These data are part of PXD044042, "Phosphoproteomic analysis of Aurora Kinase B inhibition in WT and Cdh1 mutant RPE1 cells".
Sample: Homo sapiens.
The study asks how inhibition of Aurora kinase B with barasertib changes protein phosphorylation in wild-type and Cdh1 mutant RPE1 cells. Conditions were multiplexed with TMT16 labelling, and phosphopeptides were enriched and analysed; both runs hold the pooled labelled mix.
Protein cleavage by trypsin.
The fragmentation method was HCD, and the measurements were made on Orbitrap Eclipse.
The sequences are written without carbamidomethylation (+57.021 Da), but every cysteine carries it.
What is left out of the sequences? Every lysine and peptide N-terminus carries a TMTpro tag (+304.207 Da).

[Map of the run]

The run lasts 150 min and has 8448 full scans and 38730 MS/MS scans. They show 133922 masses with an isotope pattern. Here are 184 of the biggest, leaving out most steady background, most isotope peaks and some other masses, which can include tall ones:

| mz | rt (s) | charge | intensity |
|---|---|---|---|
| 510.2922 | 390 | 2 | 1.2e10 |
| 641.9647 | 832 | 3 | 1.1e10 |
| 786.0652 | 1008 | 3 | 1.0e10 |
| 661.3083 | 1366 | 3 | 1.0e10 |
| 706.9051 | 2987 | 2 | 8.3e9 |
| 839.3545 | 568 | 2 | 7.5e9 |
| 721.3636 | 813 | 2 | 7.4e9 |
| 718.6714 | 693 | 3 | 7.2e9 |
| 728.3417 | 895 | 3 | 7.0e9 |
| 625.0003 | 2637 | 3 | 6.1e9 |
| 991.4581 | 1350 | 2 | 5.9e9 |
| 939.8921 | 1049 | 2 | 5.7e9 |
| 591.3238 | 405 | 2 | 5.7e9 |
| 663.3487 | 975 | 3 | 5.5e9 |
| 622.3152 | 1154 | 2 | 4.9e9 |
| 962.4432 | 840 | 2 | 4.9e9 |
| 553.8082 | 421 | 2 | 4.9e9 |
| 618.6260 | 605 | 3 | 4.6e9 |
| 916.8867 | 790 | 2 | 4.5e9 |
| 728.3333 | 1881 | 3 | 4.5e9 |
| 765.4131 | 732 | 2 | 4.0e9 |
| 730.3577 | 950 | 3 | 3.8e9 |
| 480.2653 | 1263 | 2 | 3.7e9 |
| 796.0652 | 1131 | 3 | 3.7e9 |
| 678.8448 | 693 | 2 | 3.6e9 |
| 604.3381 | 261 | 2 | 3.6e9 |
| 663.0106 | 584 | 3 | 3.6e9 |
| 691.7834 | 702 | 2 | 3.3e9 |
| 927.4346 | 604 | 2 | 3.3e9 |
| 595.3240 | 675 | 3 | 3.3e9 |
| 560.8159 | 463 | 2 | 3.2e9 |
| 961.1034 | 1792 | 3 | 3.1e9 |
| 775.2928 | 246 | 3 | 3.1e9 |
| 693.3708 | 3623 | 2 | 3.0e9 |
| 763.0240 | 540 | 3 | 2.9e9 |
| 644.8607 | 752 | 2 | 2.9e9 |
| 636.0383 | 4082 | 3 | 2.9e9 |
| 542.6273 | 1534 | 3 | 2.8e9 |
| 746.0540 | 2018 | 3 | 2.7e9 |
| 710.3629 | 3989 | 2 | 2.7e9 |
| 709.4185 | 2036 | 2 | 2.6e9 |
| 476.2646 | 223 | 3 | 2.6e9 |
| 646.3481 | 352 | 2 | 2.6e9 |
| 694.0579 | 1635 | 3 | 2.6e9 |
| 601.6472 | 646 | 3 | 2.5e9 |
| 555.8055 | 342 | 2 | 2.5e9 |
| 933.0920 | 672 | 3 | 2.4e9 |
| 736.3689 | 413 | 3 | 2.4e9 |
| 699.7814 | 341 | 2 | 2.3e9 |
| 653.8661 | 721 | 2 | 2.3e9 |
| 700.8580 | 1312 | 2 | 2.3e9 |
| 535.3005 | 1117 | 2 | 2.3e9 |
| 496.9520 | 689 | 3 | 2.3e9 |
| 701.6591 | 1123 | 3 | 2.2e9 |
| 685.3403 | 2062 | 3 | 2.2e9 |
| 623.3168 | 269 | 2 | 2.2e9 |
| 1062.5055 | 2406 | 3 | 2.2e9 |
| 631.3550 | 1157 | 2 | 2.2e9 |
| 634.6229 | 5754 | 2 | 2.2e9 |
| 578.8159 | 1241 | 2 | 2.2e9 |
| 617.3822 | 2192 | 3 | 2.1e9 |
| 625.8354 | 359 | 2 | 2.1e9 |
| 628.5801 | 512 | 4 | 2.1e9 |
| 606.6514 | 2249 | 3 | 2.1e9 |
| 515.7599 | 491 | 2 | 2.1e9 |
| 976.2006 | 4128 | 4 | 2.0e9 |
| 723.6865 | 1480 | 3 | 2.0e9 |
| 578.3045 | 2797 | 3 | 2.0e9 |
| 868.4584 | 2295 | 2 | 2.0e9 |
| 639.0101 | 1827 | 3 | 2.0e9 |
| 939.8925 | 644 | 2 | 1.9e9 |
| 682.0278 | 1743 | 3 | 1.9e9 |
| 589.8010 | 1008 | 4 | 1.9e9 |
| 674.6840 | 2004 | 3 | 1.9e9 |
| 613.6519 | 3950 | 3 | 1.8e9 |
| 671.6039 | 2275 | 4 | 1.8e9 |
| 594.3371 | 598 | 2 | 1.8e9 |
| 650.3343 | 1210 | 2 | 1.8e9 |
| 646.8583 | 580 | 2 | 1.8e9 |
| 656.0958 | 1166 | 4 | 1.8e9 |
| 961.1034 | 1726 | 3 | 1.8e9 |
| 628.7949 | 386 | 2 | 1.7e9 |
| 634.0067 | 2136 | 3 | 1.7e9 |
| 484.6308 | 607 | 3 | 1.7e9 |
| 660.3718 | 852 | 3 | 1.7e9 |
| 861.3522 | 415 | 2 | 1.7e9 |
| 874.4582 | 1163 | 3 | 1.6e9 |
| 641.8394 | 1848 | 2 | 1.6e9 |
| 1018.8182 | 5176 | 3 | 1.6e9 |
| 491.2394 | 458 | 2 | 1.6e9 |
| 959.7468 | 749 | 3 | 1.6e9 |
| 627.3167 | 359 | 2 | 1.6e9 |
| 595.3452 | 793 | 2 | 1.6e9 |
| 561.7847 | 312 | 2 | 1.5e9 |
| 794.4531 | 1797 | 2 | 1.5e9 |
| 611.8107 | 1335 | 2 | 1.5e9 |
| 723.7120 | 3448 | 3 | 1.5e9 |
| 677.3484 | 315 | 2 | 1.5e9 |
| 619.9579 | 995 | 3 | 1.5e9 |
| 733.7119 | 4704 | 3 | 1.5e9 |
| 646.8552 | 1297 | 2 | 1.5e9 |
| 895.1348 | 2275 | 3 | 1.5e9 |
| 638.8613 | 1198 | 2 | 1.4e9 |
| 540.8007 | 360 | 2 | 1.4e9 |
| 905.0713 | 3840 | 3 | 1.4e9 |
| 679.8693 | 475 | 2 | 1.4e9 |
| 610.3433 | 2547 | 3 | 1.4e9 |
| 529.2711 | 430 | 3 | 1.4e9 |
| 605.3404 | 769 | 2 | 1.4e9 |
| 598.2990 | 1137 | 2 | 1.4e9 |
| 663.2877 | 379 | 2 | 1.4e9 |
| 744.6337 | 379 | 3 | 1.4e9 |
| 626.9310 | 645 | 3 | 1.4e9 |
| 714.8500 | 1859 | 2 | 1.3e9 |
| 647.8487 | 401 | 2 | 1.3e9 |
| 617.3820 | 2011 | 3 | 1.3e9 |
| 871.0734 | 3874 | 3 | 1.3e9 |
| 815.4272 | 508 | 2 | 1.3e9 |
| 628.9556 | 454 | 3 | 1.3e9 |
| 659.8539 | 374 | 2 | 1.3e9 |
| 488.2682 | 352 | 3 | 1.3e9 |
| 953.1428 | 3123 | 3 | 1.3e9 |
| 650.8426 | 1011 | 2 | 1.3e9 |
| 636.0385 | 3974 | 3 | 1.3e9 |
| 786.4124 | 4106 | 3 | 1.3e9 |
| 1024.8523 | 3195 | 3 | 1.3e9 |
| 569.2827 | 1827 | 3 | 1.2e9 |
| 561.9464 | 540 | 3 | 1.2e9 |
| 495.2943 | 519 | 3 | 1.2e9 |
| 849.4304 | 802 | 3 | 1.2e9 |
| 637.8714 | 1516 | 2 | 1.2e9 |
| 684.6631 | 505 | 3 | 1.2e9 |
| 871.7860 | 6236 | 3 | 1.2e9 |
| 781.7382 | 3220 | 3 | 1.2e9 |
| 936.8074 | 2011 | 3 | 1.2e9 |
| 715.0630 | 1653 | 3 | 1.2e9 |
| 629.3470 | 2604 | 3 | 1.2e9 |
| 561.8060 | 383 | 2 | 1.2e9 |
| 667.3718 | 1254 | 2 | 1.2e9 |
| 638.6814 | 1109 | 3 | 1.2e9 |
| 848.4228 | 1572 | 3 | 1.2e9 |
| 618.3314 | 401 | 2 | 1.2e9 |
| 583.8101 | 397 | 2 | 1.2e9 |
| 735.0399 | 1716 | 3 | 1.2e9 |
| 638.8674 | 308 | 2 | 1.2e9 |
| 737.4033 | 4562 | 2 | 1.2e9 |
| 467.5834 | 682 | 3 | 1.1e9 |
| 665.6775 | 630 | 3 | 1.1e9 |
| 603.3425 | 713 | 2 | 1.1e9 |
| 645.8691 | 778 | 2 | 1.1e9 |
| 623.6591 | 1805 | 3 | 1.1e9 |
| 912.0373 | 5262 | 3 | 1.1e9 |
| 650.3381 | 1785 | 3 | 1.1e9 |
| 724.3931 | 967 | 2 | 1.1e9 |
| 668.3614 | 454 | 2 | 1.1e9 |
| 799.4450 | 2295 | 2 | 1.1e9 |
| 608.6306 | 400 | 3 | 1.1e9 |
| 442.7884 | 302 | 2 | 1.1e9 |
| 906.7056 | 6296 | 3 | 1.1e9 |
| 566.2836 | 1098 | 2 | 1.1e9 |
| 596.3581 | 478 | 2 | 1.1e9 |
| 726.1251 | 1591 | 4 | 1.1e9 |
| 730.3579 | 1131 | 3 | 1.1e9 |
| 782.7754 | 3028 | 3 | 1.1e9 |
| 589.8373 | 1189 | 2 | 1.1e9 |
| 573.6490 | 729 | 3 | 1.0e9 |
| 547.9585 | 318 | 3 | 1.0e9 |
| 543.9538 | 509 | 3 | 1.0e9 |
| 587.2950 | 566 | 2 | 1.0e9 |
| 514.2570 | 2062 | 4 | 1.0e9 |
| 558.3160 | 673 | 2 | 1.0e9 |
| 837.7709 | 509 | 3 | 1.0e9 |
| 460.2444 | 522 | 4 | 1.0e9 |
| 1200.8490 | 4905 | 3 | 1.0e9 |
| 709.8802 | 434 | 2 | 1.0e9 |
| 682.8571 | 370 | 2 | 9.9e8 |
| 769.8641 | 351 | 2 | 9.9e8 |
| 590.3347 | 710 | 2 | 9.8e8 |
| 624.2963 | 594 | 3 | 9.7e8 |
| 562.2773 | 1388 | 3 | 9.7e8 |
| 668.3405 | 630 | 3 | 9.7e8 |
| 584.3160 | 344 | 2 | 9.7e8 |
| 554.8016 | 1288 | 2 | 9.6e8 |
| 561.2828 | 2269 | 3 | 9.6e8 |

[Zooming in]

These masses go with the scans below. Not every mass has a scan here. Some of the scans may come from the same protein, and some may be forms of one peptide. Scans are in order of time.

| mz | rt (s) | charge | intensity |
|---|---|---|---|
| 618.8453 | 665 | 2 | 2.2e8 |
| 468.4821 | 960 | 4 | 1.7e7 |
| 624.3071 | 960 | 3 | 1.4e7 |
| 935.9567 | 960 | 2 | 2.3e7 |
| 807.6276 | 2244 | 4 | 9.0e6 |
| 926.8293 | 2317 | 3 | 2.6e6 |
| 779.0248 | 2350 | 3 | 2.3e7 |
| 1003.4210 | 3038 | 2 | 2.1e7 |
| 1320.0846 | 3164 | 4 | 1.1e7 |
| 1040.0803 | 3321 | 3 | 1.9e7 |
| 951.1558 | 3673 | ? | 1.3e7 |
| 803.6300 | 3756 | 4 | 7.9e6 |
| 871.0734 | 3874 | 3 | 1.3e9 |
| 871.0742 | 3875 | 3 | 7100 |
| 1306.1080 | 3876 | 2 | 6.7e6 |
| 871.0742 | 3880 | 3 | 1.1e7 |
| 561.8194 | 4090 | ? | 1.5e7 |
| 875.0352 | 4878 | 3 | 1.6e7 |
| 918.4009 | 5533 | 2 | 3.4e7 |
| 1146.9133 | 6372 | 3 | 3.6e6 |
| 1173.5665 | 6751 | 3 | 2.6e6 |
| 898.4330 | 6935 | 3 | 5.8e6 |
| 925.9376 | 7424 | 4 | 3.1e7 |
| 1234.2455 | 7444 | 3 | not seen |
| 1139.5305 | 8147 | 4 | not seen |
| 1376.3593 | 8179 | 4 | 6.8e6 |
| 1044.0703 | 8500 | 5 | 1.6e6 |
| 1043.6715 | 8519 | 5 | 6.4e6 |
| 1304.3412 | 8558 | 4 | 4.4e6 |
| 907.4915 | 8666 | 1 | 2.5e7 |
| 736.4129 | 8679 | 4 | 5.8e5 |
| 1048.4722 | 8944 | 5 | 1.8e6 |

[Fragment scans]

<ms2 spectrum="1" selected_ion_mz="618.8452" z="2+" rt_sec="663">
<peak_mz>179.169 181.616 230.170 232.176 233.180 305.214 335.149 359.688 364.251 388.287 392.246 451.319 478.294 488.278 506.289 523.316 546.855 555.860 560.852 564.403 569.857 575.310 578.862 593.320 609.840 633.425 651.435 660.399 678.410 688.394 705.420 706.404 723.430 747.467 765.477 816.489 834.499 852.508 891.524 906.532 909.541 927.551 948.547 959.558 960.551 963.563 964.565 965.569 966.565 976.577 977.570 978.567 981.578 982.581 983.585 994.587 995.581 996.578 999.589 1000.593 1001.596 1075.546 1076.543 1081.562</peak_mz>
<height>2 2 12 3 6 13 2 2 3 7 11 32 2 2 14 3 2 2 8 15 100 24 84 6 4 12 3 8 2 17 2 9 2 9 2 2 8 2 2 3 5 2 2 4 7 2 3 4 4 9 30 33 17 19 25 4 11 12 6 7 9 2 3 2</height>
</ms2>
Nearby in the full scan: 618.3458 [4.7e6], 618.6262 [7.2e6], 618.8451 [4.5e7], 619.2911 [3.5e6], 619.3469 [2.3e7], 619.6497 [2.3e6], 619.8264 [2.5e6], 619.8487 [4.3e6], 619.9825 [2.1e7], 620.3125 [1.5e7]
Proposed peptide: none found

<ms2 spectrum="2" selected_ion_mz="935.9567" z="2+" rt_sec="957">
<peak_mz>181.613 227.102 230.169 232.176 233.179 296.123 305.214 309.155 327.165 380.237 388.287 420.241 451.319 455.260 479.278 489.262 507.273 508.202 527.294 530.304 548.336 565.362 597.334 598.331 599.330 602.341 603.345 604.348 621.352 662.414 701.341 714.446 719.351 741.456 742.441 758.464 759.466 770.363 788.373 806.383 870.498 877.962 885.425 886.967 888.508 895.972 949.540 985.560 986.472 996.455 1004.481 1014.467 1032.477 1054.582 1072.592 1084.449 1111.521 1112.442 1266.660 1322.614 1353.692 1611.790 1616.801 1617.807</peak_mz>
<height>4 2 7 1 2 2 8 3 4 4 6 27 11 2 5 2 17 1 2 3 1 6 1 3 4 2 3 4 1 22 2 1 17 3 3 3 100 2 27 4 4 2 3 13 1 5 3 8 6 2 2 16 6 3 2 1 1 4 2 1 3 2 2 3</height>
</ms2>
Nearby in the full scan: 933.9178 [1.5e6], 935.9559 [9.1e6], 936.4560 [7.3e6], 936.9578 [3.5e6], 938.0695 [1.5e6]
Proposed peptide: DSPDS(ph)PEPPNK
Assignment confidence: 0.99
Other contenders: none found
Annotation: 227.10 (internal PE), 305.21 (cleaved tag), 309.16 (internal PPN), 420.24 (b1), 451.32 (y1), 479.28 (a2), 489.26 (b2-H2O), 507.27 (b2), 548.34 (y2-NH3), 565.36 (y2), 662.41 (y3), 701.34 (b4-H2O), 719.35 (b4), 741.46 (y4-H2O), 742.44 (y4-NH3), 759.47 (y4), 788.37 (b5-H3PO4), 870.50 (y5-H2O), 885.43 (b6-H3PO4), 886.97 (prec-H3PO4 2+), 888.51 (y5), 985.56 (y6), 1014.47 (b7-H3PO4), 1054.58 (y7-H3PO4), 1084.45 (a7), 1111.52 (b8-H3PO4), 1112.44 (b7), 1266.66 (y9-H3PO4), 1322.61 (b10-H3PO4), 1353.69 (y10-H3PO4)

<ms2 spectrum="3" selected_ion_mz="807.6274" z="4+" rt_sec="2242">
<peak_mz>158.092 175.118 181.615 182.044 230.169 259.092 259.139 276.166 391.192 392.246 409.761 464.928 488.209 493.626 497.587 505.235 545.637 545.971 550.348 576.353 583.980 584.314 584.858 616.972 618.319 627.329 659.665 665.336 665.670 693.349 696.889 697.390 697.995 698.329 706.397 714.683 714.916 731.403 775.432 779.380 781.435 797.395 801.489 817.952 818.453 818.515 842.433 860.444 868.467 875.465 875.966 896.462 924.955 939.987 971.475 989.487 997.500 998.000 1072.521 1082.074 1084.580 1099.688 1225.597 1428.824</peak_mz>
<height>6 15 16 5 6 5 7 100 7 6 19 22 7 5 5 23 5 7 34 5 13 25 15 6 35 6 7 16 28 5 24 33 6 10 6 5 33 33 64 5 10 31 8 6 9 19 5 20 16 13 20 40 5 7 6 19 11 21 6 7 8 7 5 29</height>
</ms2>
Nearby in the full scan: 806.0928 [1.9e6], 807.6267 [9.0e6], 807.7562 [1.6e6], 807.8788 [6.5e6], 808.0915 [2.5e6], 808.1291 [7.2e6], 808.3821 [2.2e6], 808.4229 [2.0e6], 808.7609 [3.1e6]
Proposed peptide: KREEGS(ph)DIEDEDM(ox)EELLNDTR
Assignment confidence: 0.99
Other contenders: none found
Annotation: 158.09 (y1-NH3), 175.12 (y1), 259.14 (y2-NH3), 276.17 (y2), 391.19 (y3), 488.21 (y4-NH3), 497.59 (b7 3+), 505.24 (y4), 576.35 (b4 2+), 618.32 (y5), 696.89 (b7-H3PO4 2+), 697.39 (b7-H3PO4 2+ isotope), 698.00 (b12 3+), 698.33 (b12 3+ isotope), 731.40 (y6), 817.95 (b9-H3PO4 2+), 818.45 (b9-H3PO4 2+ isotope), 842.43 (y7-H2O), 860.44 (y7), 875.47 (b10-H3PO4 2+), 875.97 (b10-H3PO4 2+ isotope), 939.99 (b11-H3PO4 2+), 971.48 (y8-H2O), 989.49 (y8), 997.50 (b12-H3PO4 2+), 998.00 (b12-H3PO4 2+ isotope), 1072.52 (y9-CH4SO)

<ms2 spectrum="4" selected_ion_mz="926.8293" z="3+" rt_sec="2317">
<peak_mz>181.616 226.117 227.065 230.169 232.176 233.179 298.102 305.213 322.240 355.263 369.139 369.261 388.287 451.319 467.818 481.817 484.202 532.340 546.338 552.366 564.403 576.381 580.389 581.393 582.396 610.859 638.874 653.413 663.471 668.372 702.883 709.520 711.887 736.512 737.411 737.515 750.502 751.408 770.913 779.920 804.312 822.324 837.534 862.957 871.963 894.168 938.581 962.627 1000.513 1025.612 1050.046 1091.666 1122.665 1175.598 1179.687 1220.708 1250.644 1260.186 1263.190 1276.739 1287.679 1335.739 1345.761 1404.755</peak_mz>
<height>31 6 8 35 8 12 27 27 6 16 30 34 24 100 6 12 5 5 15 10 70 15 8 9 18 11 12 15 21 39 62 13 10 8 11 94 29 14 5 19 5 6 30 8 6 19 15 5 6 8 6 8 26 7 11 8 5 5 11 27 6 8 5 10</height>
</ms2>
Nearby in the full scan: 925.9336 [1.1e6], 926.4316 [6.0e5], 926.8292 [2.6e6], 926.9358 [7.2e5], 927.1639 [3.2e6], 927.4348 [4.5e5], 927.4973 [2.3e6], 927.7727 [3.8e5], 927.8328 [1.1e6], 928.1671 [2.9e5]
Proposed peptide: KPQEEDS(ph)PGPSTSSVLK
Assignment confidence: 0.99
Other contenders: none found
Annotation: 226.12 (internal PQ), 305.21 (cleaved tag), 369.26 (b1 2+), 451.32 (y1), 481.82 (b3 2+), 484.20 (internal PQEE), 546.34 (b4 2+), 564.40 (y2), 610.86 (b5 2+), 638.87 (y10 2+), 663.47 (y3), 668.37 (b6 2+), 702.88 (b7-H3PO4 2+), 709.52 (a1), 737.52 (b1), 750.50 (y4), 751.41 (b8-H3PO4 2+), 779.92 (b9-H3PO4 2+), 837.53 (y5), 871.96 (b11-H3PO4 2+), 894.17 (prec-H3PO4 3+), 938.58 (y6), 962.63 (b3), 1025.61 (y7), 1091.67 (b4), 1122.67 (y8), 1179.69 (y9), 1220.71 (b5), 1276.74 (y10), 1335.74 (b6), 1345.76 (y11-H3PO4), 1404.76 (b7-H3PO4)

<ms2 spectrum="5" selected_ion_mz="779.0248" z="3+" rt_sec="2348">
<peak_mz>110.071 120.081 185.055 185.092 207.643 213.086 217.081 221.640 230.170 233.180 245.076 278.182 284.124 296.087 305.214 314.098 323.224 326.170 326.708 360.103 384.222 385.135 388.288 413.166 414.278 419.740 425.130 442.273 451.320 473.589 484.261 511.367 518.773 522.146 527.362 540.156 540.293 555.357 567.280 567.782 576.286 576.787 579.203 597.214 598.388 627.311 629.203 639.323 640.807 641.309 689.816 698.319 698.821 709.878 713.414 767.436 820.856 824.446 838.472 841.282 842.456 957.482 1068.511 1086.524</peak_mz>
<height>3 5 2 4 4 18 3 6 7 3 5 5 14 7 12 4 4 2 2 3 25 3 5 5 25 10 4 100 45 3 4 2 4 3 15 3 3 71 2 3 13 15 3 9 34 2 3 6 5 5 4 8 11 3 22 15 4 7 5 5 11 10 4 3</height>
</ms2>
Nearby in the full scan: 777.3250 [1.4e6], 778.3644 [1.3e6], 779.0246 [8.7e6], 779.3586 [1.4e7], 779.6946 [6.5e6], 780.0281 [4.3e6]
Proposed peptide: HLPDAES(ph)DEDEDFK
Assignment confidence: 0.99
Other contenders: none found
Annotation: 110.07 (imm(H)), 120.08 (imm(F)), 185.09 (internal PD-CO), 213.09 (internal PD), 217.08 (internal DE-CO), 221.64 (b1 2+), 245.08 (internal DE), 278.18 (b2 2+), 284.12 (internal PDA), 305.21 (cleaved tag), 326.17 (internal LPD), 326.71 (b3 2+), 360.10 (internal DED), 384.22 (b4 2+), 413.17 (internal PDAE), 414.28 (a1), 419.74 (b5 2+), 442.27 (b1), 451.32 (y1), 484.26 (b6 2+), 518.77 (b7-H3PO4 2+), 527.36 (a2), 555.36 (b2), 576.29 (b8-H3PO4 2+), 576.79 (b8-H3PO4 2+ isotope), 598.39 (y2), 640.81 (b9-H3PO4 2+), 641.31 (b9-H3PO4 2+ isotope), 698.32 (b10-H3PO4 2+), 698.82 (b10-H3PO4 2+ isotope), 713.41 (y3), 767.44 (b4), 824.45 (y4-H2O), 838.47 (b5), 842.46 (y4), 957.48 (y5), 1068.51 (y6-H2O), 1086.52 (y6)

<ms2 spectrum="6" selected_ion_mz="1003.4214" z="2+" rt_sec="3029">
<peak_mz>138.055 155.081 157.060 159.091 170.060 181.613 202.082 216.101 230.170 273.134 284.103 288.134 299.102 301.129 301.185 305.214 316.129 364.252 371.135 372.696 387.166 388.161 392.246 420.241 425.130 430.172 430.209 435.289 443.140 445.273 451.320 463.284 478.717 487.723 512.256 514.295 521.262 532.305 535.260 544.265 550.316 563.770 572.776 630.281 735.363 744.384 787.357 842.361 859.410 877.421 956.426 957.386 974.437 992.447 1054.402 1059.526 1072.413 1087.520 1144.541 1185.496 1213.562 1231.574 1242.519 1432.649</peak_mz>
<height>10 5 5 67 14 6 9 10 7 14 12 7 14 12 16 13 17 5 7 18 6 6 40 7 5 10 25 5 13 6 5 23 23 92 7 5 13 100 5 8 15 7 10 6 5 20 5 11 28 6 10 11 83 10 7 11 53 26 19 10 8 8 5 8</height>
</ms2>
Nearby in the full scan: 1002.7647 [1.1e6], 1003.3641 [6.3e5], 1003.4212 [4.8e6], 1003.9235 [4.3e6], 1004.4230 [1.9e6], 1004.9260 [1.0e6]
Proposed peptide: not identified

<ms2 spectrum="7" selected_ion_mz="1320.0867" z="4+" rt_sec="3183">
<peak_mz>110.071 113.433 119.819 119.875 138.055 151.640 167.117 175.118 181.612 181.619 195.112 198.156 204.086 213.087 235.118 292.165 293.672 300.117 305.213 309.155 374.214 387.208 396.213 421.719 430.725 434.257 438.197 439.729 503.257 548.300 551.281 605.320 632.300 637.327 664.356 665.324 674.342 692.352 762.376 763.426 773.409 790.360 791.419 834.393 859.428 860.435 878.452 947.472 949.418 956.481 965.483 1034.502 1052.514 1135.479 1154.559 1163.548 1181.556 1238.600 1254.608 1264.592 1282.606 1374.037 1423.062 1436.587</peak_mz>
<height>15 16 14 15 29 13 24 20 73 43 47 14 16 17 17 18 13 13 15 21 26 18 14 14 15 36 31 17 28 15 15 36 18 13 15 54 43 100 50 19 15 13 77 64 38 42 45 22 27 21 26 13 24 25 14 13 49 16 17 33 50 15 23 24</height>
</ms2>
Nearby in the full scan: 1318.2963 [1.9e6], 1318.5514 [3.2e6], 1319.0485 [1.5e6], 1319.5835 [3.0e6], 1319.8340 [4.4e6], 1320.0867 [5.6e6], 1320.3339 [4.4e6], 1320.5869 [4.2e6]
Proposed peptide: unidentified

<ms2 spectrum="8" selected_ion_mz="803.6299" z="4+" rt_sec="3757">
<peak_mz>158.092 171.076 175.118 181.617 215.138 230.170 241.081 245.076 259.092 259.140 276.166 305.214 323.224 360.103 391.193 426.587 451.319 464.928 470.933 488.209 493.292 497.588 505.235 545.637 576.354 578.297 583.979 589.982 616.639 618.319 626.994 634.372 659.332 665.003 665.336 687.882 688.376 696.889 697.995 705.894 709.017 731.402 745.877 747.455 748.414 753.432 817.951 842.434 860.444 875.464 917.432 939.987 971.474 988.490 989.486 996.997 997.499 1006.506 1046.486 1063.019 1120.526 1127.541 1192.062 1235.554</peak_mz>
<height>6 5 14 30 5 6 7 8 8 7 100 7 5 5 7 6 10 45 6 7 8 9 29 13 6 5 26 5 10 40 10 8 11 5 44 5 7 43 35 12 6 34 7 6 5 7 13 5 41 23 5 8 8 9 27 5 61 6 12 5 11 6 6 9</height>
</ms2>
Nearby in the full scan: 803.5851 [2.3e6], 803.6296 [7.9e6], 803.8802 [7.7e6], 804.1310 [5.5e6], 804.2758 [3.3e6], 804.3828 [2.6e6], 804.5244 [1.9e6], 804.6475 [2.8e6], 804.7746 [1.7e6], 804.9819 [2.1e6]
Against scan 3, the neutral mass is about 15.99 Da lighter. Shared peaks include that scan's y1, y2, y3, y4, y5, y6, y7 and y8.
Proposed peptide: KREEGS(ph)DIEDEDMEELLNDTR
Assignment confidence: 0.99
Other contenders: none found
Annotation: 158.09 (y1-NH3), 175.12 (y1), 241.08 (internal EE-H2O), 245.08 (internal ED), 259.09 (internal EE), 259.14 (y2-NH3), 276.17 (y2), 305.21 (cleaved tag), 360.10 (internal DED), 391.19 (y3), 488.21 (y4-NH3), 497.59 (b7 3+), 505.24 (y4), 576.35 (b4 2+), 578.30 (b9 3+), 616.64 (b10 3+), 618.32 (y5), 696.89 (b7-H3PO4 2+), 698.00 (b12 3+), 731.40 (y6), 745.88 (b7 2+), 753.43 (b8-H3PO4 2+), 817.95 (b9-H3PO4 2+), 842.43 (y7-H2O), 860.44 (y7), 875.46 (b10-H3PO4 2+), 939.99 (b11-H3PO4 2+), 971.47 (y8-H2O), 989.49 (y8), 997.50 (b12-H3PO4 2+), 1046.49 (b12 2+), 1063.02 (b13-H3PO4 2+), 1120.53 (y9), 1127.54 (b14-H3PO4 2+), 1192.06 (b15-H3PO4 2+), 1235.55 (y10)

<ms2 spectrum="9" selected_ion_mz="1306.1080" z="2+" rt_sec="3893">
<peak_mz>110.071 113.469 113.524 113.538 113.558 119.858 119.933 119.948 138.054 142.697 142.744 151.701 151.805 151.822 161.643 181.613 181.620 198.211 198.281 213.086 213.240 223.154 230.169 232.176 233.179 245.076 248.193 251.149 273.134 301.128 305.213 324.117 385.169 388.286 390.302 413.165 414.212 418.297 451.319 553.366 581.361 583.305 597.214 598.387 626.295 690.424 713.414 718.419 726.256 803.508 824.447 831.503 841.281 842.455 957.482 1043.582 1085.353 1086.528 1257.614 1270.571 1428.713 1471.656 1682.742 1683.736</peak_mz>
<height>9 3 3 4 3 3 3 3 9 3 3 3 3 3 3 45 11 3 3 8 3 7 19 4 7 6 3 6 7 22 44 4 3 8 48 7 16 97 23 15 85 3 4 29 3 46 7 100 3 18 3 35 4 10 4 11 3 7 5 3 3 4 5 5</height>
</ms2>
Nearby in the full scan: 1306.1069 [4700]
Compared with scan 5, the neutral mass is about 276.15 Da heavier. Shared peaks include scan 5's y1, y2, y3, y4, y5 and y6. Moved by the same mass: that scan's b1 to 718.42 (b3 here), b2 to 831.50 (b4 here), b4 to 1043.58 (b6 here).
Proposed peptide: IYHLPDAES(ph)DEDEDFK
Assignment confidence: 0.99
Other contenders: none found
Annotation: 110.07 (imm(H)), 213.09 (internal PD), 223.15 (internal HL-CO), 245.08 (internal DE), 251.15 (internal HL), 273.13 (internal YH-CO), 301.13 (internal YH), 305.21 (cleaved tag), 390.30 (a1), 413.17 (internal PDAE), 414.21 (internal YHL), 418.30 (b1), 451.32 (y1), 553.37 (a2), 581.36 (b2), 598.39 (y2), 690.42 (a3), 713.41 (y3), 718.42 (b3), 803.51 (a4), 824.45 (y4-H2O), 831.50 (b4), 842.46 (y4), 957.48 (y5), 1043.58 (b6), 1086.53 (y6), 1270.57 (y8-H3PO4), 1682.74 (y12-H3PO4), 1683.74 (y12-H3PO4 isotope)

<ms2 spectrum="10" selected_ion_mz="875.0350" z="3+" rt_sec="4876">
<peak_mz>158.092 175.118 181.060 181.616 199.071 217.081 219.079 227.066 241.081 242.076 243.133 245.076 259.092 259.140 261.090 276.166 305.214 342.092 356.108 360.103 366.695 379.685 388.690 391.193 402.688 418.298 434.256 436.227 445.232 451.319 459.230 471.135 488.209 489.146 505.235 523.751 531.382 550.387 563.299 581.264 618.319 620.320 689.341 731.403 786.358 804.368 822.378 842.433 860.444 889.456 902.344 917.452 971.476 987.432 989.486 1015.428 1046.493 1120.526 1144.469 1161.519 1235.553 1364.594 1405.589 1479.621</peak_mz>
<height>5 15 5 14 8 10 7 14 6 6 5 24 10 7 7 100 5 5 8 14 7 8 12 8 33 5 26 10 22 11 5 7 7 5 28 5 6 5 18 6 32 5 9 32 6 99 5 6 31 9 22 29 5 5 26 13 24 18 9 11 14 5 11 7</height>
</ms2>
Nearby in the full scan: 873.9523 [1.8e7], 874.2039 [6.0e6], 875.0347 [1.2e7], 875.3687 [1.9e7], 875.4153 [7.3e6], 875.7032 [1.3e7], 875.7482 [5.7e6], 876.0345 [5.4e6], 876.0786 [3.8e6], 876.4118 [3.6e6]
Relative to scan 8, this peptide measures about 588.41 Da lighter. Shared peaks include scan 8's y3, y4, y5, y6, y7, y8, y9 and y10.
Proposed peptide: EEGS(ph)DIEDEDMEELLNDTR
Assignment confidence: 0.99
Other contenders: none found
Annotation: 158.09 (y1-NH3), 175.12 (y1), 199.07 (internal DT-H2O), 217.08 (internal DT), 227.07 (internal ED-H2O), 241.08 (internal EE-H2O), 243.13 (internal IE), 245.08 (internal ED), 259.09 (internal EE), 259.14 (y2-NH3), 261.09 (internal ME), 276.17 (y2), 305.21 (cleaved tag), 342.09 (internal DED-H2O), 360.10 (internal DED), 391.19 (y3), 434.26 (b1), 488.21 (y4-NH3), 489.15 (internal EDED), 505.24 (y4), 563.30 (b2), 618.32 (y5), 620.32 (b3), 689.34 (b4-H3PO4), 731.40 (y6), 804.37 (b5-H3PO4), 842.43 (y7-H2O), 860.44 (y7), 902.34 (b5), 917.45 (b6-H3PO4), 971.48 (y8-H2O), 987.43 (a6), 989.49 (y8), 1015.43 (b6), 1046.49 (b7-H3PO4), 1120.53 (y9), 1144.47 (b7), 1161.52 (b8-H3PO4), 1235.55 (y10), 1364.59 (y11), 1405.59 (b10-H3PO4), 1479.62 (y12)

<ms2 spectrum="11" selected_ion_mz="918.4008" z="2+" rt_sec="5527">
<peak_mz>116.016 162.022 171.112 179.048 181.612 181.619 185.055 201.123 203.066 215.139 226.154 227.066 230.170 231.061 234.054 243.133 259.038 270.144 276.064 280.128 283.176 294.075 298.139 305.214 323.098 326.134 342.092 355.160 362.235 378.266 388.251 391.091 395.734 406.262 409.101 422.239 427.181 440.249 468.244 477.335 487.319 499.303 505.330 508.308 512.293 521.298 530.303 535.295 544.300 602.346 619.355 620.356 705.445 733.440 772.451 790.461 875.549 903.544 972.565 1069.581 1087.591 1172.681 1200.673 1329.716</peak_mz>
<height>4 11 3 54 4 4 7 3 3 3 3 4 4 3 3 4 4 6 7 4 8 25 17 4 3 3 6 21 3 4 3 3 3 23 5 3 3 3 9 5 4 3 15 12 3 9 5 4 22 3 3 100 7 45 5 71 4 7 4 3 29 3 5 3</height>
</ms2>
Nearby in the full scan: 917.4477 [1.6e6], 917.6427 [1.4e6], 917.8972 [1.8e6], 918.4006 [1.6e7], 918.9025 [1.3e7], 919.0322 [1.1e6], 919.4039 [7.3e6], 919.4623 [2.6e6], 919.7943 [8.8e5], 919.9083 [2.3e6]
Proposed peptide: TVDLGIS(ph)DLEDDC
Assignment confidence: 0.99
Other contenders: none found
Annotation: 171.11 (internal LG), 179.05 (y1), 203.07 (internal DD-CO), 215.14 (internal LE-CO), 231.06 (internal DD), 243.13 (internal LE), 276.06 (y2-H2O), 294.08 (y2), 305.21 (cleaved tag), 378.27 (a1), 391.09 (y3-H2O), 406.26 (b1), 409.10 (y3), 477.34 (a2), 487.32 (b2-H2O), 505.33 (b2), 602.35 (b3-H2O), 620.36 (b3), 705.45 (a4), 733.44 (b4), 772.45 (b5-H2O), 790.46 (b5), 875.55 (a6), 903.54 (b6), 972.57 (b7-H3PO4), 1087.59 (b8-H3PO4), 1200.67 (b9-H3PO4), 1329.72 (b10-H3PO4)

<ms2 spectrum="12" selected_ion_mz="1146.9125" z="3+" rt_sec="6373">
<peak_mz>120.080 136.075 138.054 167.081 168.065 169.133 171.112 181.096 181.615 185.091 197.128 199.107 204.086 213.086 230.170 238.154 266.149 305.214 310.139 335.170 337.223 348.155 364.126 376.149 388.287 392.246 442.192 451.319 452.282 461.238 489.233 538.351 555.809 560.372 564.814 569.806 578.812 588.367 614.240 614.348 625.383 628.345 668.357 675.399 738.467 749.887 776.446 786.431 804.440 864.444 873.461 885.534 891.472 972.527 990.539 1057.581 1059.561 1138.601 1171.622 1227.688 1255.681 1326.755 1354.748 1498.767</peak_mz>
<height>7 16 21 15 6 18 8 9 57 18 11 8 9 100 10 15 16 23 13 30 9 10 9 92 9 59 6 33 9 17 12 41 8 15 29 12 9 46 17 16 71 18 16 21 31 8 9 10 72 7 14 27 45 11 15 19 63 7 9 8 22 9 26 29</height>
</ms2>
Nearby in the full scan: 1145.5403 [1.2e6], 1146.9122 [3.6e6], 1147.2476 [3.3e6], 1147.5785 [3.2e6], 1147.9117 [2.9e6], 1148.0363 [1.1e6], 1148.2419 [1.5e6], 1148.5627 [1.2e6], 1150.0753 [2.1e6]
Proposed peptide: SPVSESVS(ph)PVVPDYLPTENGDFLSSK
Assignment confidence: 0.99
Other contenders: none found
Annotation: 120.08 (imm(F)), 136.08 (imm(Y)), 169.13 (internal PV-CO), 171.11 (internal PT-CO), 181.10 (internal PT-H2O), 185.09 (internal PD-CO), 197.13 (internal PV), 199.11 (internal PT), 213.09 (internal PD), 305.21 (cleaved tag), 364.13 (internal VS(ph)P), 376.15 (internal PDY), 392.25 (b1), 442.19 (internal PTEN), 451.32 (y1), 489.23 (internal PDYL), 538.35 (y2), 560.37 (a3), 588.37 (b3), 614.24 (internal PTENGD), 625.38 (y3), 675.40 (b4), 738.47 (y4), 749.89 (y11 2+), 776.45 (a5), 786.43 (b5-H2O), 804.44 (b5), 873.46 (b6-H2O), 885.53 (y5), 891.47 (b6), 972.53 (b7-H2O), 990.54 (b7), 1057.58 (y7), 1059.56 (b8-H3PO4), 1171.62 (y8), 1255.68 (b10-H3PO4), 1354.75 (b11-H3PO4), 1498.77 (y11)

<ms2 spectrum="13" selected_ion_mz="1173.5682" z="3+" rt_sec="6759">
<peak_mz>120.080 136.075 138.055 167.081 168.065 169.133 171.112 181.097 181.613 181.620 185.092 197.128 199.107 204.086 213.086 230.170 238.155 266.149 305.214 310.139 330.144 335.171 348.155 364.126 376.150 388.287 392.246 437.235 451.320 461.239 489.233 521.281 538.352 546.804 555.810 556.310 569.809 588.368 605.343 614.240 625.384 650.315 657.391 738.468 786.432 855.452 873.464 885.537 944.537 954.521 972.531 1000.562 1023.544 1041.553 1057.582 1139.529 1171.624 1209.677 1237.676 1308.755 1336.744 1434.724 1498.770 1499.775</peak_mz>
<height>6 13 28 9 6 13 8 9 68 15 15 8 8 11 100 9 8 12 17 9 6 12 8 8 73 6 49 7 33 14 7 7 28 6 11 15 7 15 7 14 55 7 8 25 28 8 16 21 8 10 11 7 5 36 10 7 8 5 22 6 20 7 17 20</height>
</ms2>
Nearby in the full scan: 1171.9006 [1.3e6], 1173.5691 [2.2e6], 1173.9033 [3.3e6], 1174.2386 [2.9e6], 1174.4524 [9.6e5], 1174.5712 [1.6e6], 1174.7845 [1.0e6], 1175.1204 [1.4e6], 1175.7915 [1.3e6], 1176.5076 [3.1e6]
Relative to scan 12, this peptide measures about 79.97 Da heavier. Recurring here: that scan's y1, y2, y3, y4, y5, y7, y8 and y11.
Proposed peptide: SPVS(ph)ESVS(ph)PVVPDYLPTENGDFLSSK
Assignment confidence: 0.70
Other contenders: SPVSES(ph)VS(ph)PVVPDYLPTENGDFLSSK, 0.25
These differ only in where the modification sits.
Annotation (first sequence): 120.08 (imm(F)), 136.08 (imm(Y)), 305.21 (cleaved tag), 364.13 (internal PVS(ph)), 376.15 (internal PDY), 392.25 (b1), 451.32 (y1), 489.23 (internal PDYL), 538.35 (y2), 588.37 (b3), 614.24 (internal PTENGD), 625.38 (y3), 657.39 (b4-H3PO4), 738.47 (y4), 786.43 (b5-H3PO4), 873.46 (b6-H3PO4), 885.54 (y5), 972.53 (b7-H3PO4), 1000.56 (y6), 1057.58 (y7), 1139.53 (b8-H3PO4), 1171.62 (y8), 1434.72 (b11-H3PO4), 1498.77 (y11), 1499.78 (y11 isotope)

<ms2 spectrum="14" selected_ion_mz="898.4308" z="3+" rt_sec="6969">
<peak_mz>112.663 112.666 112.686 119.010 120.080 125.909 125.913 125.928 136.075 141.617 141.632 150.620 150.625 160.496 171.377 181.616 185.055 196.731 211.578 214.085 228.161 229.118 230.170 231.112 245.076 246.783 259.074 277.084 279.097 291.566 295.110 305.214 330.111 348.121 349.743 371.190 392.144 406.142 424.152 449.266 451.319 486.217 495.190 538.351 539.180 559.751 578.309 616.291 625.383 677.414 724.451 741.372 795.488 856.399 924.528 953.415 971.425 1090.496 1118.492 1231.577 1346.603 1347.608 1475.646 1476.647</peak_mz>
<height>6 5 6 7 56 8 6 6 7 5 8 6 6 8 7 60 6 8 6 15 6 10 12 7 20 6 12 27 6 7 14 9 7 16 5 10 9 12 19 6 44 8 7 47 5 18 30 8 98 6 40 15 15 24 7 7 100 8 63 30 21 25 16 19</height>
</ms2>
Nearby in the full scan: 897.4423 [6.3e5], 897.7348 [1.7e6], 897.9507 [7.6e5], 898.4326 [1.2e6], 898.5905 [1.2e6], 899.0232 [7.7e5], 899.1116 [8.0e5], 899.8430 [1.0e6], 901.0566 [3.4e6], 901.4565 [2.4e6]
Proposed peptide: GSEYDDFLDEFM(ox)EAVSSK
Assignment confidence: 0.99
Other contenders: none found
Annotation: 120.08 (imm(F)), 136.08 (imm(Y)), 229.12 (internal LD), 245.08 (internal DE), 259.07 (internal M(ox)E-H2O), 277.08 (internal M(ox)E), 279.10 (internal YD), 295.11 (internal FM(ox)), 305.21 (cleaved tag), 330.11 (internal M(ox)EA-H2O), 348.12 (internal M(ox)EA), 392.14 (internal DEF), 406.14 (internal EFM(ox)-H2O), 424.15 (internal EFM(ox)), 449.27 (b2), 451.32 (y1), 495.19 (internal FM(ox)EA), 538.35 (y2), 539.18 (internal DEFM(ox)), 578.31 (b3), 625.38 (y3), 724.45 (y4), 741.37 (b4), 795.49 (y5), 856.40 (b5), 924.53 (y6), 953.42 (b6-H2O), 971.43 (b6), 1090.50 (a7), 1118.49 (b7), 1231.58 (b8), 1346.60 (b9), 1347.61 (b9 isotope), 1475.65 (b10), 1476.65 (b10 isotope)

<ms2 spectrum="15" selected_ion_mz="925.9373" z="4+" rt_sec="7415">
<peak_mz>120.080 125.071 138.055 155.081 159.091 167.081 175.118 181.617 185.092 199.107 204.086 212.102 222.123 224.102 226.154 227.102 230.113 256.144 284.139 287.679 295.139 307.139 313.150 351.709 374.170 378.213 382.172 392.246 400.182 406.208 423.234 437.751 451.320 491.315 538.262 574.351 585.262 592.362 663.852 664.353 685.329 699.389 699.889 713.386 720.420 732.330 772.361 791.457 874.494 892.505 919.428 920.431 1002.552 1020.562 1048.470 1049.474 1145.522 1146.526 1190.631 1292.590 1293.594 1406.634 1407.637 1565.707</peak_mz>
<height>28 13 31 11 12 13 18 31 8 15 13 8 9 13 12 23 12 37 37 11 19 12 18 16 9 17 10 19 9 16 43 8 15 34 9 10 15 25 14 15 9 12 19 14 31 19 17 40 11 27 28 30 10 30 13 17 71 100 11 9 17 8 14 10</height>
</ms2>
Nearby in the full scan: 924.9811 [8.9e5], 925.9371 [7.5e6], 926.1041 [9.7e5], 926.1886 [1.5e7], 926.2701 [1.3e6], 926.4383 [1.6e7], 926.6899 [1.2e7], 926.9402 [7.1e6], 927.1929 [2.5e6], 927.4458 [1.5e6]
Proposed peptide: SVTQATQTS(ph)PGVPWPSQSANFPEFSFDFTR
Assignment confidence: 0.75
Other contenders: SVTQATQT(ph)SPGVPWPSQSANFPEFSFDFTR, 0.10; SVTQATQTSPGVPWPS(ph)QSANFPEFSFDFTR, 0.05; SVTQATQTSPGVPWPSQS(ph)ANFPEFSFDFTR, 0.05
These differ only in where the modification sits.
Annotation (first sequence): 120.08 (imm(F)), 155.08 (internal PG), 159.09 (imm(W)), 167.08 (internal PS-H2O), 175.12 (y1), 185.09 (internal PS), 199.11 (internal PE-CO), 212.10 (internal TQ-H2O), 227.10 (internal PE), 230.11 (internal TQ), 256.14 (internal PW-CO), 284.14 (internal PW), 295.14 (internal PSQ-H2O), 313.15 (internal PSQ), 374.17 (internal FPE), 392.25 (b1), 400.18 (internal PSQS), 406.21 (y3-NH3), 423.23 (y3), 491.32 (b2), 538.26 (y4), 574.35 (b3-H2O), 585.26 (internal PSQSAN), 592.36 (b3), 685.33 (y5), 720.42 (b4), 772.36 (y6), 791.46 (b5), 874.49 (b6-H2O), 892.51 (b6), 919.43 (y7), 920.43 (y7 isotope), 1002.55 (b7-H2O), 1020.56 (b7), 1048.47 (y8), 1049.47 (y8 isotope), 1145.52 (y9), 1146.53 (y9 isotope), 1190.63 (b9-H3PO4), 1292.59 (y10), 1406.63 (y11), 1407.64 (y11 isotope)

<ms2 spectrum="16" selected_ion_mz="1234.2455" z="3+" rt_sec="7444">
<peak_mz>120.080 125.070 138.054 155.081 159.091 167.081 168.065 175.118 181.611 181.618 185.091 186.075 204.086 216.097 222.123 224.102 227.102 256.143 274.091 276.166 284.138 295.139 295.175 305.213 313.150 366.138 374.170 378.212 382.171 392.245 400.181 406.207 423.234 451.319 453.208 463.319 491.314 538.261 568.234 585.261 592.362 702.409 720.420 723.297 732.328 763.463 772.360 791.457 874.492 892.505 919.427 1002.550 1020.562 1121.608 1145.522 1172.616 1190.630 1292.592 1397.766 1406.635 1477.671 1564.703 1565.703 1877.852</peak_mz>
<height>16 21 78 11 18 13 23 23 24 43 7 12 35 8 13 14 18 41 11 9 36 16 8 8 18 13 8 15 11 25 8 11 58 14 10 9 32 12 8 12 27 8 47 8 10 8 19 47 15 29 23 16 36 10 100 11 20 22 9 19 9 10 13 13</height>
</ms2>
Proposed peptide: SVTQATQTS(ph)PGVPWPSQSANFPEFSFDFTR
Assignment confidence: 0.90
Other contenders: SVTQATQTSPGVPWPS(ph)QSANFPEFSFDFTR, 0.05
These differ only in where the modification sits.
Annotation (first sequence): 120.08 (imm(F)), 155.08 (internal PG), 159.09 (imm(W)), 167.08 (internal PS-H2O), 175.12 (y1), 185.09 (internal PS), 216.10 (internal SQ), 227.10 (internal PE), 256.14 (internal PW-CO), 276.17 (y2), 284.14 (internal PW), 295.14 (internal PSQ-H2O), 305.21 (cleaved tag), 313.15 (internal PSQ), 374.17 (internal FPE), 392.25 (b1), 400.18 (internal PSQS), 406.21 (y3-NH3), 423.23 (y3), 463.32 (a2), 491.31 (b2), 538.26 (y4), 585.26 (internal PSQSAN), 592.36 (b3), 702.41 (b4-H2O), 720.42 (b4), 723.30 (internal PEFSFD), 763.46 (a5), 772.36 (y6), 791.46 (b5), 874.49 (b6-H2O), 892.51 (b6), 919.43 (y7), 1002.55 (b7-H2O), 1020.56 (b7), 1121.61 (b8), 1145.52 (y9), 1190.63 (b9-H3PO4), 1292.59 (y10), 1406.64 (y11), 1477.67 (y12), 1564.70 (y13), 1565.70 (y13 isotope)

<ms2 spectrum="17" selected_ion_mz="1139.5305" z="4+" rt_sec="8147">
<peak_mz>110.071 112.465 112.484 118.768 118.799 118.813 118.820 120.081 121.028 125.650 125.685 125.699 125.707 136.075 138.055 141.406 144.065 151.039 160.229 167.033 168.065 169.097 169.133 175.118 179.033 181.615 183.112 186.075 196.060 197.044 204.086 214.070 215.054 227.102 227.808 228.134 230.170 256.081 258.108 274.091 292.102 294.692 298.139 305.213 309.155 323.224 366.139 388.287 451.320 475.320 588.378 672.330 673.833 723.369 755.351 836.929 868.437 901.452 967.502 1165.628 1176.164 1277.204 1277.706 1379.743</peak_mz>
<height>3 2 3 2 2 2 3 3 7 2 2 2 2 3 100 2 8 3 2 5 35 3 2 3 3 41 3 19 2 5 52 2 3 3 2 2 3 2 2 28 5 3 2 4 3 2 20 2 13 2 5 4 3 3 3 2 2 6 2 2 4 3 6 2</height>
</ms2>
Proposed peptide: no peptide assigned

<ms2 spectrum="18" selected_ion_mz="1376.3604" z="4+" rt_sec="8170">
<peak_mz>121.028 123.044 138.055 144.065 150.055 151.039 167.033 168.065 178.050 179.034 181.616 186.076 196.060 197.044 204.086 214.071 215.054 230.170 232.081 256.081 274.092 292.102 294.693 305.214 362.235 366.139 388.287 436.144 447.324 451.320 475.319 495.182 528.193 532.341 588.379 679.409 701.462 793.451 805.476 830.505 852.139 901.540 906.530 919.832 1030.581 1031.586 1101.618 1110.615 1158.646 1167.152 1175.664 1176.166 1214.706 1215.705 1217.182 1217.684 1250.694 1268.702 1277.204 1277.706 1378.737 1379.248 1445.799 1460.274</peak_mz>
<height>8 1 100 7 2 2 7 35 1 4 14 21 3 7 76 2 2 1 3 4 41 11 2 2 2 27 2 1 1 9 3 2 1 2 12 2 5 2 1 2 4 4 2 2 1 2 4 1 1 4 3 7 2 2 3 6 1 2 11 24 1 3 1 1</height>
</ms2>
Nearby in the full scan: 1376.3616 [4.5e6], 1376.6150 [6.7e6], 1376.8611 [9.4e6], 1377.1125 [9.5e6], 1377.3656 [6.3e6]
Proposed peptide: GLGFN(HexNAc5Hex6NeuAc4)LTELAEAEIHK
Assignment confidence: 0.90
Other contenders: none found
Annotation: 138.06 (oxonium HexNAc fragment), 144.07 (oxonium HexNAc fragment), 168.07 (oxonium HexNAc-2H2O), 186.08 (oxonium HexNAc-H2O), 204.09 (oxonium HexNAc), 274.09 (oxonium NeuAc-H2O), 292.10 (oxonium NeuAc), 294.69 (y2 2+), 305.21 (cleaved tag), 362.24 (b1), 366.14 (oxonium HexHexNAc), 447.32 (a2), 451.32 (y1), 475.32 (b2), 528.19 (oxonium Hex2HexNAc), 532.34 (b3), 588.38 (y2), 679.41 (b4), 701.46 (y3), 793.45 (b5), 830.51 (y4), 901.54 (y5), 906.53 (b6), 1030.58 (y6), 1101.62 (y7), 1175.66 (Y0 2+), 1176.17 (Y0 2+ isotope), 1214.71 (y8), 1215.71 (y8 isotope), 1277.20 (Y1 2+), 1277.71 (Y1 2+ isotope), 1378.74 (Y2 2+), 1379.25 (Y2 2+ isotope)

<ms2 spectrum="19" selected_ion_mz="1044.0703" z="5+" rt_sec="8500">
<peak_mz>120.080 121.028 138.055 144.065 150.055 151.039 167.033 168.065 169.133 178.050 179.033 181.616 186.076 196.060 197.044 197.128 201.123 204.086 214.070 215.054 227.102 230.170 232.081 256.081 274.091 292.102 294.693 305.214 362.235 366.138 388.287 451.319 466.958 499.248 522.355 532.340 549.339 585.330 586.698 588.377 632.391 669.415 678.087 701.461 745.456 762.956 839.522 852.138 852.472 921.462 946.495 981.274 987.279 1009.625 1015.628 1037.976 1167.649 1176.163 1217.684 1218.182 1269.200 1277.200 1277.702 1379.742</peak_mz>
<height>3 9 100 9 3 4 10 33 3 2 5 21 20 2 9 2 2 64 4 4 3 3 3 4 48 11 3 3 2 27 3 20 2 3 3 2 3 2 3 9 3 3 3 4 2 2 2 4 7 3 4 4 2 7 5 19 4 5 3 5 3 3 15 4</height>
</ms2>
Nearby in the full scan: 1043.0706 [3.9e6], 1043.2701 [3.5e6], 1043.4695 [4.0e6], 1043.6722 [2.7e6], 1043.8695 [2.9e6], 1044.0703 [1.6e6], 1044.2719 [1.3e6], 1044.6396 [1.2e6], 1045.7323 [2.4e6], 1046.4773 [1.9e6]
Proposed peptide: none found

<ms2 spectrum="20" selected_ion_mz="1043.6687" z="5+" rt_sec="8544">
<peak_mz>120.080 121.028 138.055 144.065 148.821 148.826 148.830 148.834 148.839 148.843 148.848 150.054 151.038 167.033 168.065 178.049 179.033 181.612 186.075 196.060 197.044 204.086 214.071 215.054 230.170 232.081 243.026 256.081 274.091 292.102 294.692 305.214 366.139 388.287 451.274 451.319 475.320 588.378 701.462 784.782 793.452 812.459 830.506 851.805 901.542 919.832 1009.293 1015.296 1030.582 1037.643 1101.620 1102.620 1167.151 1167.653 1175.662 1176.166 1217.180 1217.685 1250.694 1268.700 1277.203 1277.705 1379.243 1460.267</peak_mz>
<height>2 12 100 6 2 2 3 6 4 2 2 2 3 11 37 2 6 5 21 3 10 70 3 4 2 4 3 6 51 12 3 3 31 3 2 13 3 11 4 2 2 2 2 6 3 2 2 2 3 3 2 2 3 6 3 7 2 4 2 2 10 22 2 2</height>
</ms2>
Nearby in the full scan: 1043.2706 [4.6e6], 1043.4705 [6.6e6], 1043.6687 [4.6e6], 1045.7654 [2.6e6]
Proposed peptide: GLGFNLTELAEAEIHK carrying about 2864 Da of N-glycan of unsettled composition
Assignment confidence: 0.90
Other contenders: none found
Annotation: 120.08 (imm(F)), 138.06 (oxonium HexNAc fragment), 144.07 (oxonium HexNAc fragment), 168.07 (oxonium HexNAc-2H2O), 186.08 (oxonium HexNAc-H2O), 204.09 (oxonium HexNAc), 294.69 (y2 2+), 305.21 (cleaved tag), 366.14 (oxonium HexHexNAc), 451.27 (y5 2+), 451.32 (y1), 475.32 (b2), 588.38 (y2), 701.46 (y3), 793.45 (b5), 830.51 (y4), 851.81 (Y1 3+), 901.54 (y5), 1030.58 (y6), 1101.62 (y7), 1102.62 (y7 isotope), 1175.66 (Y0 2+), 1176.17 (Y0 2+ isotope), 1277.20 (Y1 2+), 1277.71 (Y1 2+ isotope)

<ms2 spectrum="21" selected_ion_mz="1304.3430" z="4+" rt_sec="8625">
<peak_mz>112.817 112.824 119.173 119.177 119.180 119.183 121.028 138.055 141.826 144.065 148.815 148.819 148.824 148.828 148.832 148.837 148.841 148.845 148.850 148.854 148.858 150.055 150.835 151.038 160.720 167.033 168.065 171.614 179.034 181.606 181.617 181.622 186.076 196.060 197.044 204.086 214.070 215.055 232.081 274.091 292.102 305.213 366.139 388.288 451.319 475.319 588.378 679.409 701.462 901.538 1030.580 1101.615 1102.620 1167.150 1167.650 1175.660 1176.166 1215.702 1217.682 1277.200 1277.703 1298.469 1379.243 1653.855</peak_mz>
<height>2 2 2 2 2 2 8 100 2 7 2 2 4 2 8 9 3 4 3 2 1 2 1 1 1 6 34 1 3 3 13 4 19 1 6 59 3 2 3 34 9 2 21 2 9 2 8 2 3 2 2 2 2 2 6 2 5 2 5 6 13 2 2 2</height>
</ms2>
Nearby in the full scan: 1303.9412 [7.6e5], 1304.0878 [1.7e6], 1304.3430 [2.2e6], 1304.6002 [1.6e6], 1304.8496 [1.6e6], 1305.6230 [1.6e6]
Proposed peptide: GLGFNLTELAEAEIHK, glycosylated (about 2864 Da of glycan, composition uncertain)
Assignment confidence: 0.90
Other contenders: none found
Annotation: 138.06 (oxonium HexNAc fragment), 144.07 (oxonium HexNAc fragment), 168.07 (oxonium HexNAc-2H2O), 186.08 (oxonium HexNAc-H2O), 204.09 (oxonium HexNAc), 305.21 (cleaved tag), 366.14 (oxonium HexHexNAc), 451.32 (y1), 475.32 (b2), 588.38 (y2), 679.41 (b4), 701.46 (y3), 901.54 (y5), 1030.58 (y6), 1101.62 (y7), 1102.62 (y7 isotope), 1175.66 (Y0 2+), 1176.17 (Y0 2+ isotope), 1277.20 (Y1 2+), 1277.70 (Y1 2+ isotope)

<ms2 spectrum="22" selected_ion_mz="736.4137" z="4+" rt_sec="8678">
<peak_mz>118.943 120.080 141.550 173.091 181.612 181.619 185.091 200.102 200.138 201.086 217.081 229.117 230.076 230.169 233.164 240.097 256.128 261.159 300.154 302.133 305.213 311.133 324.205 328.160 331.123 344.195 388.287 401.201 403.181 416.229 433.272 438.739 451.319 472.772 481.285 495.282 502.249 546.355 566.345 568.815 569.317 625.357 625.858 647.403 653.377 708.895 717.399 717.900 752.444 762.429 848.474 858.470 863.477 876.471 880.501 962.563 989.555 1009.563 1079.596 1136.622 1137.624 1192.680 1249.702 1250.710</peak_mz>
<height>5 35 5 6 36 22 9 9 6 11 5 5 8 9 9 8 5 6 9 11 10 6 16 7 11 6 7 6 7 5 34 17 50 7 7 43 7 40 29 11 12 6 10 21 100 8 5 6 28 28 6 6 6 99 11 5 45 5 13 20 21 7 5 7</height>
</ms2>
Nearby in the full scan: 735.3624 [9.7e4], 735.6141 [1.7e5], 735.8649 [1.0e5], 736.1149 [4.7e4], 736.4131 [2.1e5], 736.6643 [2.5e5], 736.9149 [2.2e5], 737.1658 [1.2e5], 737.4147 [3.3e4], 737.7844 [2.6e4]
Proposed peptide: QITDNIFLTTAEVIAQQVSDK
Assignment confidence: 0.99
Other contenders: none found
Annotation: 120.08 (imm(F)), 173.09 (internal TA), 200.10 (internal AQ), 201.09 (internal AE), 217.08 (internal TD), 229.12 (internal EV), 230.08 (internal DN), 233.16 (internal IF-CO), 261.16 (internal IF), 300.15 (internal AEV), 302.13 (internal TAE), 305.21 (cleaved tag), 328.16 (internal AQQ), 331.12 (internal TDN), 401.20 (internal TAEV), 403.18 (internal TTAE), 433.27 (b1), 451.32 (y1), 546.36 (b2), 566.35 (y2), 647.40 (b3), 653.38 (y3), 752.44 (y4), 762.43 (b4), 848.47 (a5), 863.48 (y5-NH3), 876.47 (b5), 880.50 (y5), 989.56 (b6), 1079.60 (y7), 1136.62 (b7), 1137.62 (b7 isotope), 1192.68 (y8), 1249.70 (b8), 1250.71 (b8 isotope)

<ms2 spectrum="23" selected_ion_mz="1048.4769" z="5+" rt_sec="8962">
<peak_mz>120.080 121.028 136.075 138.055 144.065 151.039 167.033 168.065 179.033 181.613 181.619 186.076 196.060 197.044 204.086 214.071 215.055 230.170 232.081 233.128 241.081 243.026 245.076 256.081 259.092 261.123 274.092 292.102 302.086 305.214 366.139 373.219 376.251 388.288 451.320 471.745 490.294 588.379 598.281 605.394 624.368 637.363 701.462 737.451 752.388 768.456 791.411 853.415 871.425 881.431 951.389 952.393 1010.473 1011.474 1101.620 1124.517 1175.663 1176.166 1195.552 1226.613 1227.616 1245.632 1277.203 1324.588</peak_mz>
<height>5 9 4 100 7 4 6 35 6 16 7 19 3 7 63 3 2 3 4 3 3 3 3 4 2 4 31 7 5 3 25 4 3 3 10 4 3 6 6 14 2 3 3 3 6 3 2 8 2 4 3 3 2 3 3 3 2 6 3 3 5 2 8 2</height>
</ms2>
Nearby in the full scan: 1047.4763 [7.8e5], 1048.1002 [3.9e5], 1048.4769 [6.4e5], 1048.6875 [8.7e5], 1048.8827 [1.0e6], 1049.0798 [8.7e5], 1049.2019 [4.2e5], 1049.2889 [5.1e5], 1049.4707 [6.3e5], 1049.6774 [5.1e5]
Proposed peptide: GLGFNLTELAEAEIHK, glycosylated (about 2887 Da of glycan, composition uncertain), taking the precursor as the M+1 isotope peak
Assignment confidence: 0.90
Other contenders: none found
Annotation: 120.08 (imm(F)), 138.06 (oxonium HexNAc fragment), 144.07 (oxonium HexNAc fragment), 168.07 (oxonium HexNAc-2H2O), 186.08 (oxonium HexNAc-H2O), 204.09 (oxonium HexNAc), 274.09 (oxonium NeuAc-H2O), 292.10 (oxonium NeuAc), 305.21 (cleaved tag), 366.14 (oxonium HexHexNAc), 451.32 (y1), 588.38 (y2), 701.46 (y3), 1101.62 (y7), 1175.66 (Y0 2+), 1176.17 (Y0 2+ isotope), 1277.20 (Y1 2+)

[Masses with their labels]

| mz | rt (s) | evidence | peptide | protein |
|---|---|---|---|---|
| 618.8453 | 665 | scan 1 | no label | - |
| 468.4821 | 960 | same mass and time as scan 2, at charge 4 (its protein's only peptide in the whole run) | DSPDS(ph)PEPPNK | INTS13 (rests on one peptide) |
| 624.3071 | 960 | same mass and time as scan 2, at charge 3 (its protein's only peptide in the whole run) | DSPDS(ph)PEPPNK | INTS13 (rests on one peptide) |
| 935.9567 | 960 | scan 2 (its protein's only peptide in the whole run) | DSPDS(ph)PEPPNK | INTS13 (rests on one peptide) |
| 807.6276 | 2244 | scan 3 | KREEGS(ph)DIEDEDM(ox)EELLNDTR | DDX55 |
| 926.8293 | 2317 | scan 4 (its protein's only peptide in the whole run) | KPQEEDS(ph)PGPSTSSVLK | SELENOS (rests on one peptide) |
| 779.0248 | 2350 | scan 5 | HLPDAES(ph)DEDEDFK | SEPTIN2 |
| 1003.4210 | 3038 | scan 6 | no label | - |
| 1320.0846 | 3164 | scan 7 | no label | - |
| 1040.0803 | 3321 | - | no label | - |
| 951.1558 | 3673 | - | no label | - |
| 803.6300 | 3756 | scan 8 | KREEGS(ph)DIEDEDMEELLNDTR | DDX55 |
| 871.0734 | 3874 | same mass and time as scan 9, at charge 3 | IYHLPDAES(ph)DEDEDFK | SEPTIN2 |
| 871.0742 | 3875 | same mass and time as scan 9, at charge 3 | IYHLPDAES(ph)DEDEDFK | SEPTIN2 |
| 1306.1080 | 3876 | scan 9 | IYHLPDAES(ph)DEDEDFK | SEPTIN2 |
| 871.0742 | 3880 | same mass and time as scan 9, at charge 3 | IYHLPDAES(ph)DEDEDFK | SEPTIN2 |
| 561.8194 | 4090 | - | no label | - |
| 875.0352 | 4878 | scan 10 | EEGS(ph)DIEDEDMEELLNDTR | DDX55 |
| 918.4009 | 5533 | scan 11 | TVDLGIS(ph)DLEDDC | DDX55 |
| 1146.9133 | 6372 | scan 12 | SPVSESVS(ph)PVVPDYLPTENGDFLSSK | BLTP3B |
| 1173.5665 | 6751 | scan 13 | SPVS(ph)ESVS(ph)PVVPDYLPTENGDFLSSK (site uncertain) | BLTP3B |
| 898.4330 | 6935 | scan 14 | GSEYDDFLDEFM(ox)EAVSSK | ME1 |
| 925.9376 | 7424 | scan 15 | SVTQATQTS(ph)PGVPWPSQSANFPEFSFDFTR (site uncertain) | BLTP3B |
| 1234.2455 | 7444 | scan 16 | SVTQATQTS(ph)PGVPWPSQSANFPEFSFDFTR (site uncertain) | BLTP3B |
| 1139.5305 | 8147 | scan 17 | no label | - |
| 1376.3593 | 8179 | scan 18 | GLGFN(HexNAc5Hex6NeuAc4)LTELAEAEIHK | SERPINA1 of Bos taurus, a contaminant |
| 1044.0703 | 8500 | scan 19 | no label | - |
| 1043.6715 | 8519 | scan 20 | GLGFNLTELAEAEIHK with an N-glycan of about 2864 Da, composition not settled | SERPINA1 of Bos taurus, a contaminant |
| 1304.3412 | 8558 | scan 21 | GLGFNLTELAEAEIHK carrying about 2864 Da of N-glycan of unsettled composition | SERPINA1 of Bos taurus, a contaminant |
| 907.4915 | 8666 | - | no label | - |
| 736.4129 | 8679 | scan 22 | QITDNIFLTTAEVIAQQVSDK | ME1 |
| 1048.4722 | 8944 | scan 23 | GLGFNLTELAEAEIHK with an N-glycan of about 2887 Da, composition not settled, taking the precursor as the M+1 isotope peak | SERPINA1 of Bos taurus, a contaminant |

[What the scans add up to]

- Scans 3, 8, 10 and 11: 3 peptides of ATP-dependent RNA helicase DDX55 (DDX55, Q8NHQ9). These scans cover residues 539-559 and 588-600 of its 600 residues.
- Scans 5 and 9: 2 peptides of Septin-2 (SEPTIN2, Q15019). These scans cover residues 210-225 of its 361 residues.
- Scans 12, 13, 15 and 16: 2 peptides of Bridge-like lipid transfer protein family member 3B (BLTP3B, A0JNW5). These scans cover residues 884-909 and 1394-1423 of its 1464 residues.
- Scans 14 and 22: 2 peptides of NADP-dependent malic enzyme (ME1, P48163). These scans cover residues 218-235 and 472-492 of its 572 residues.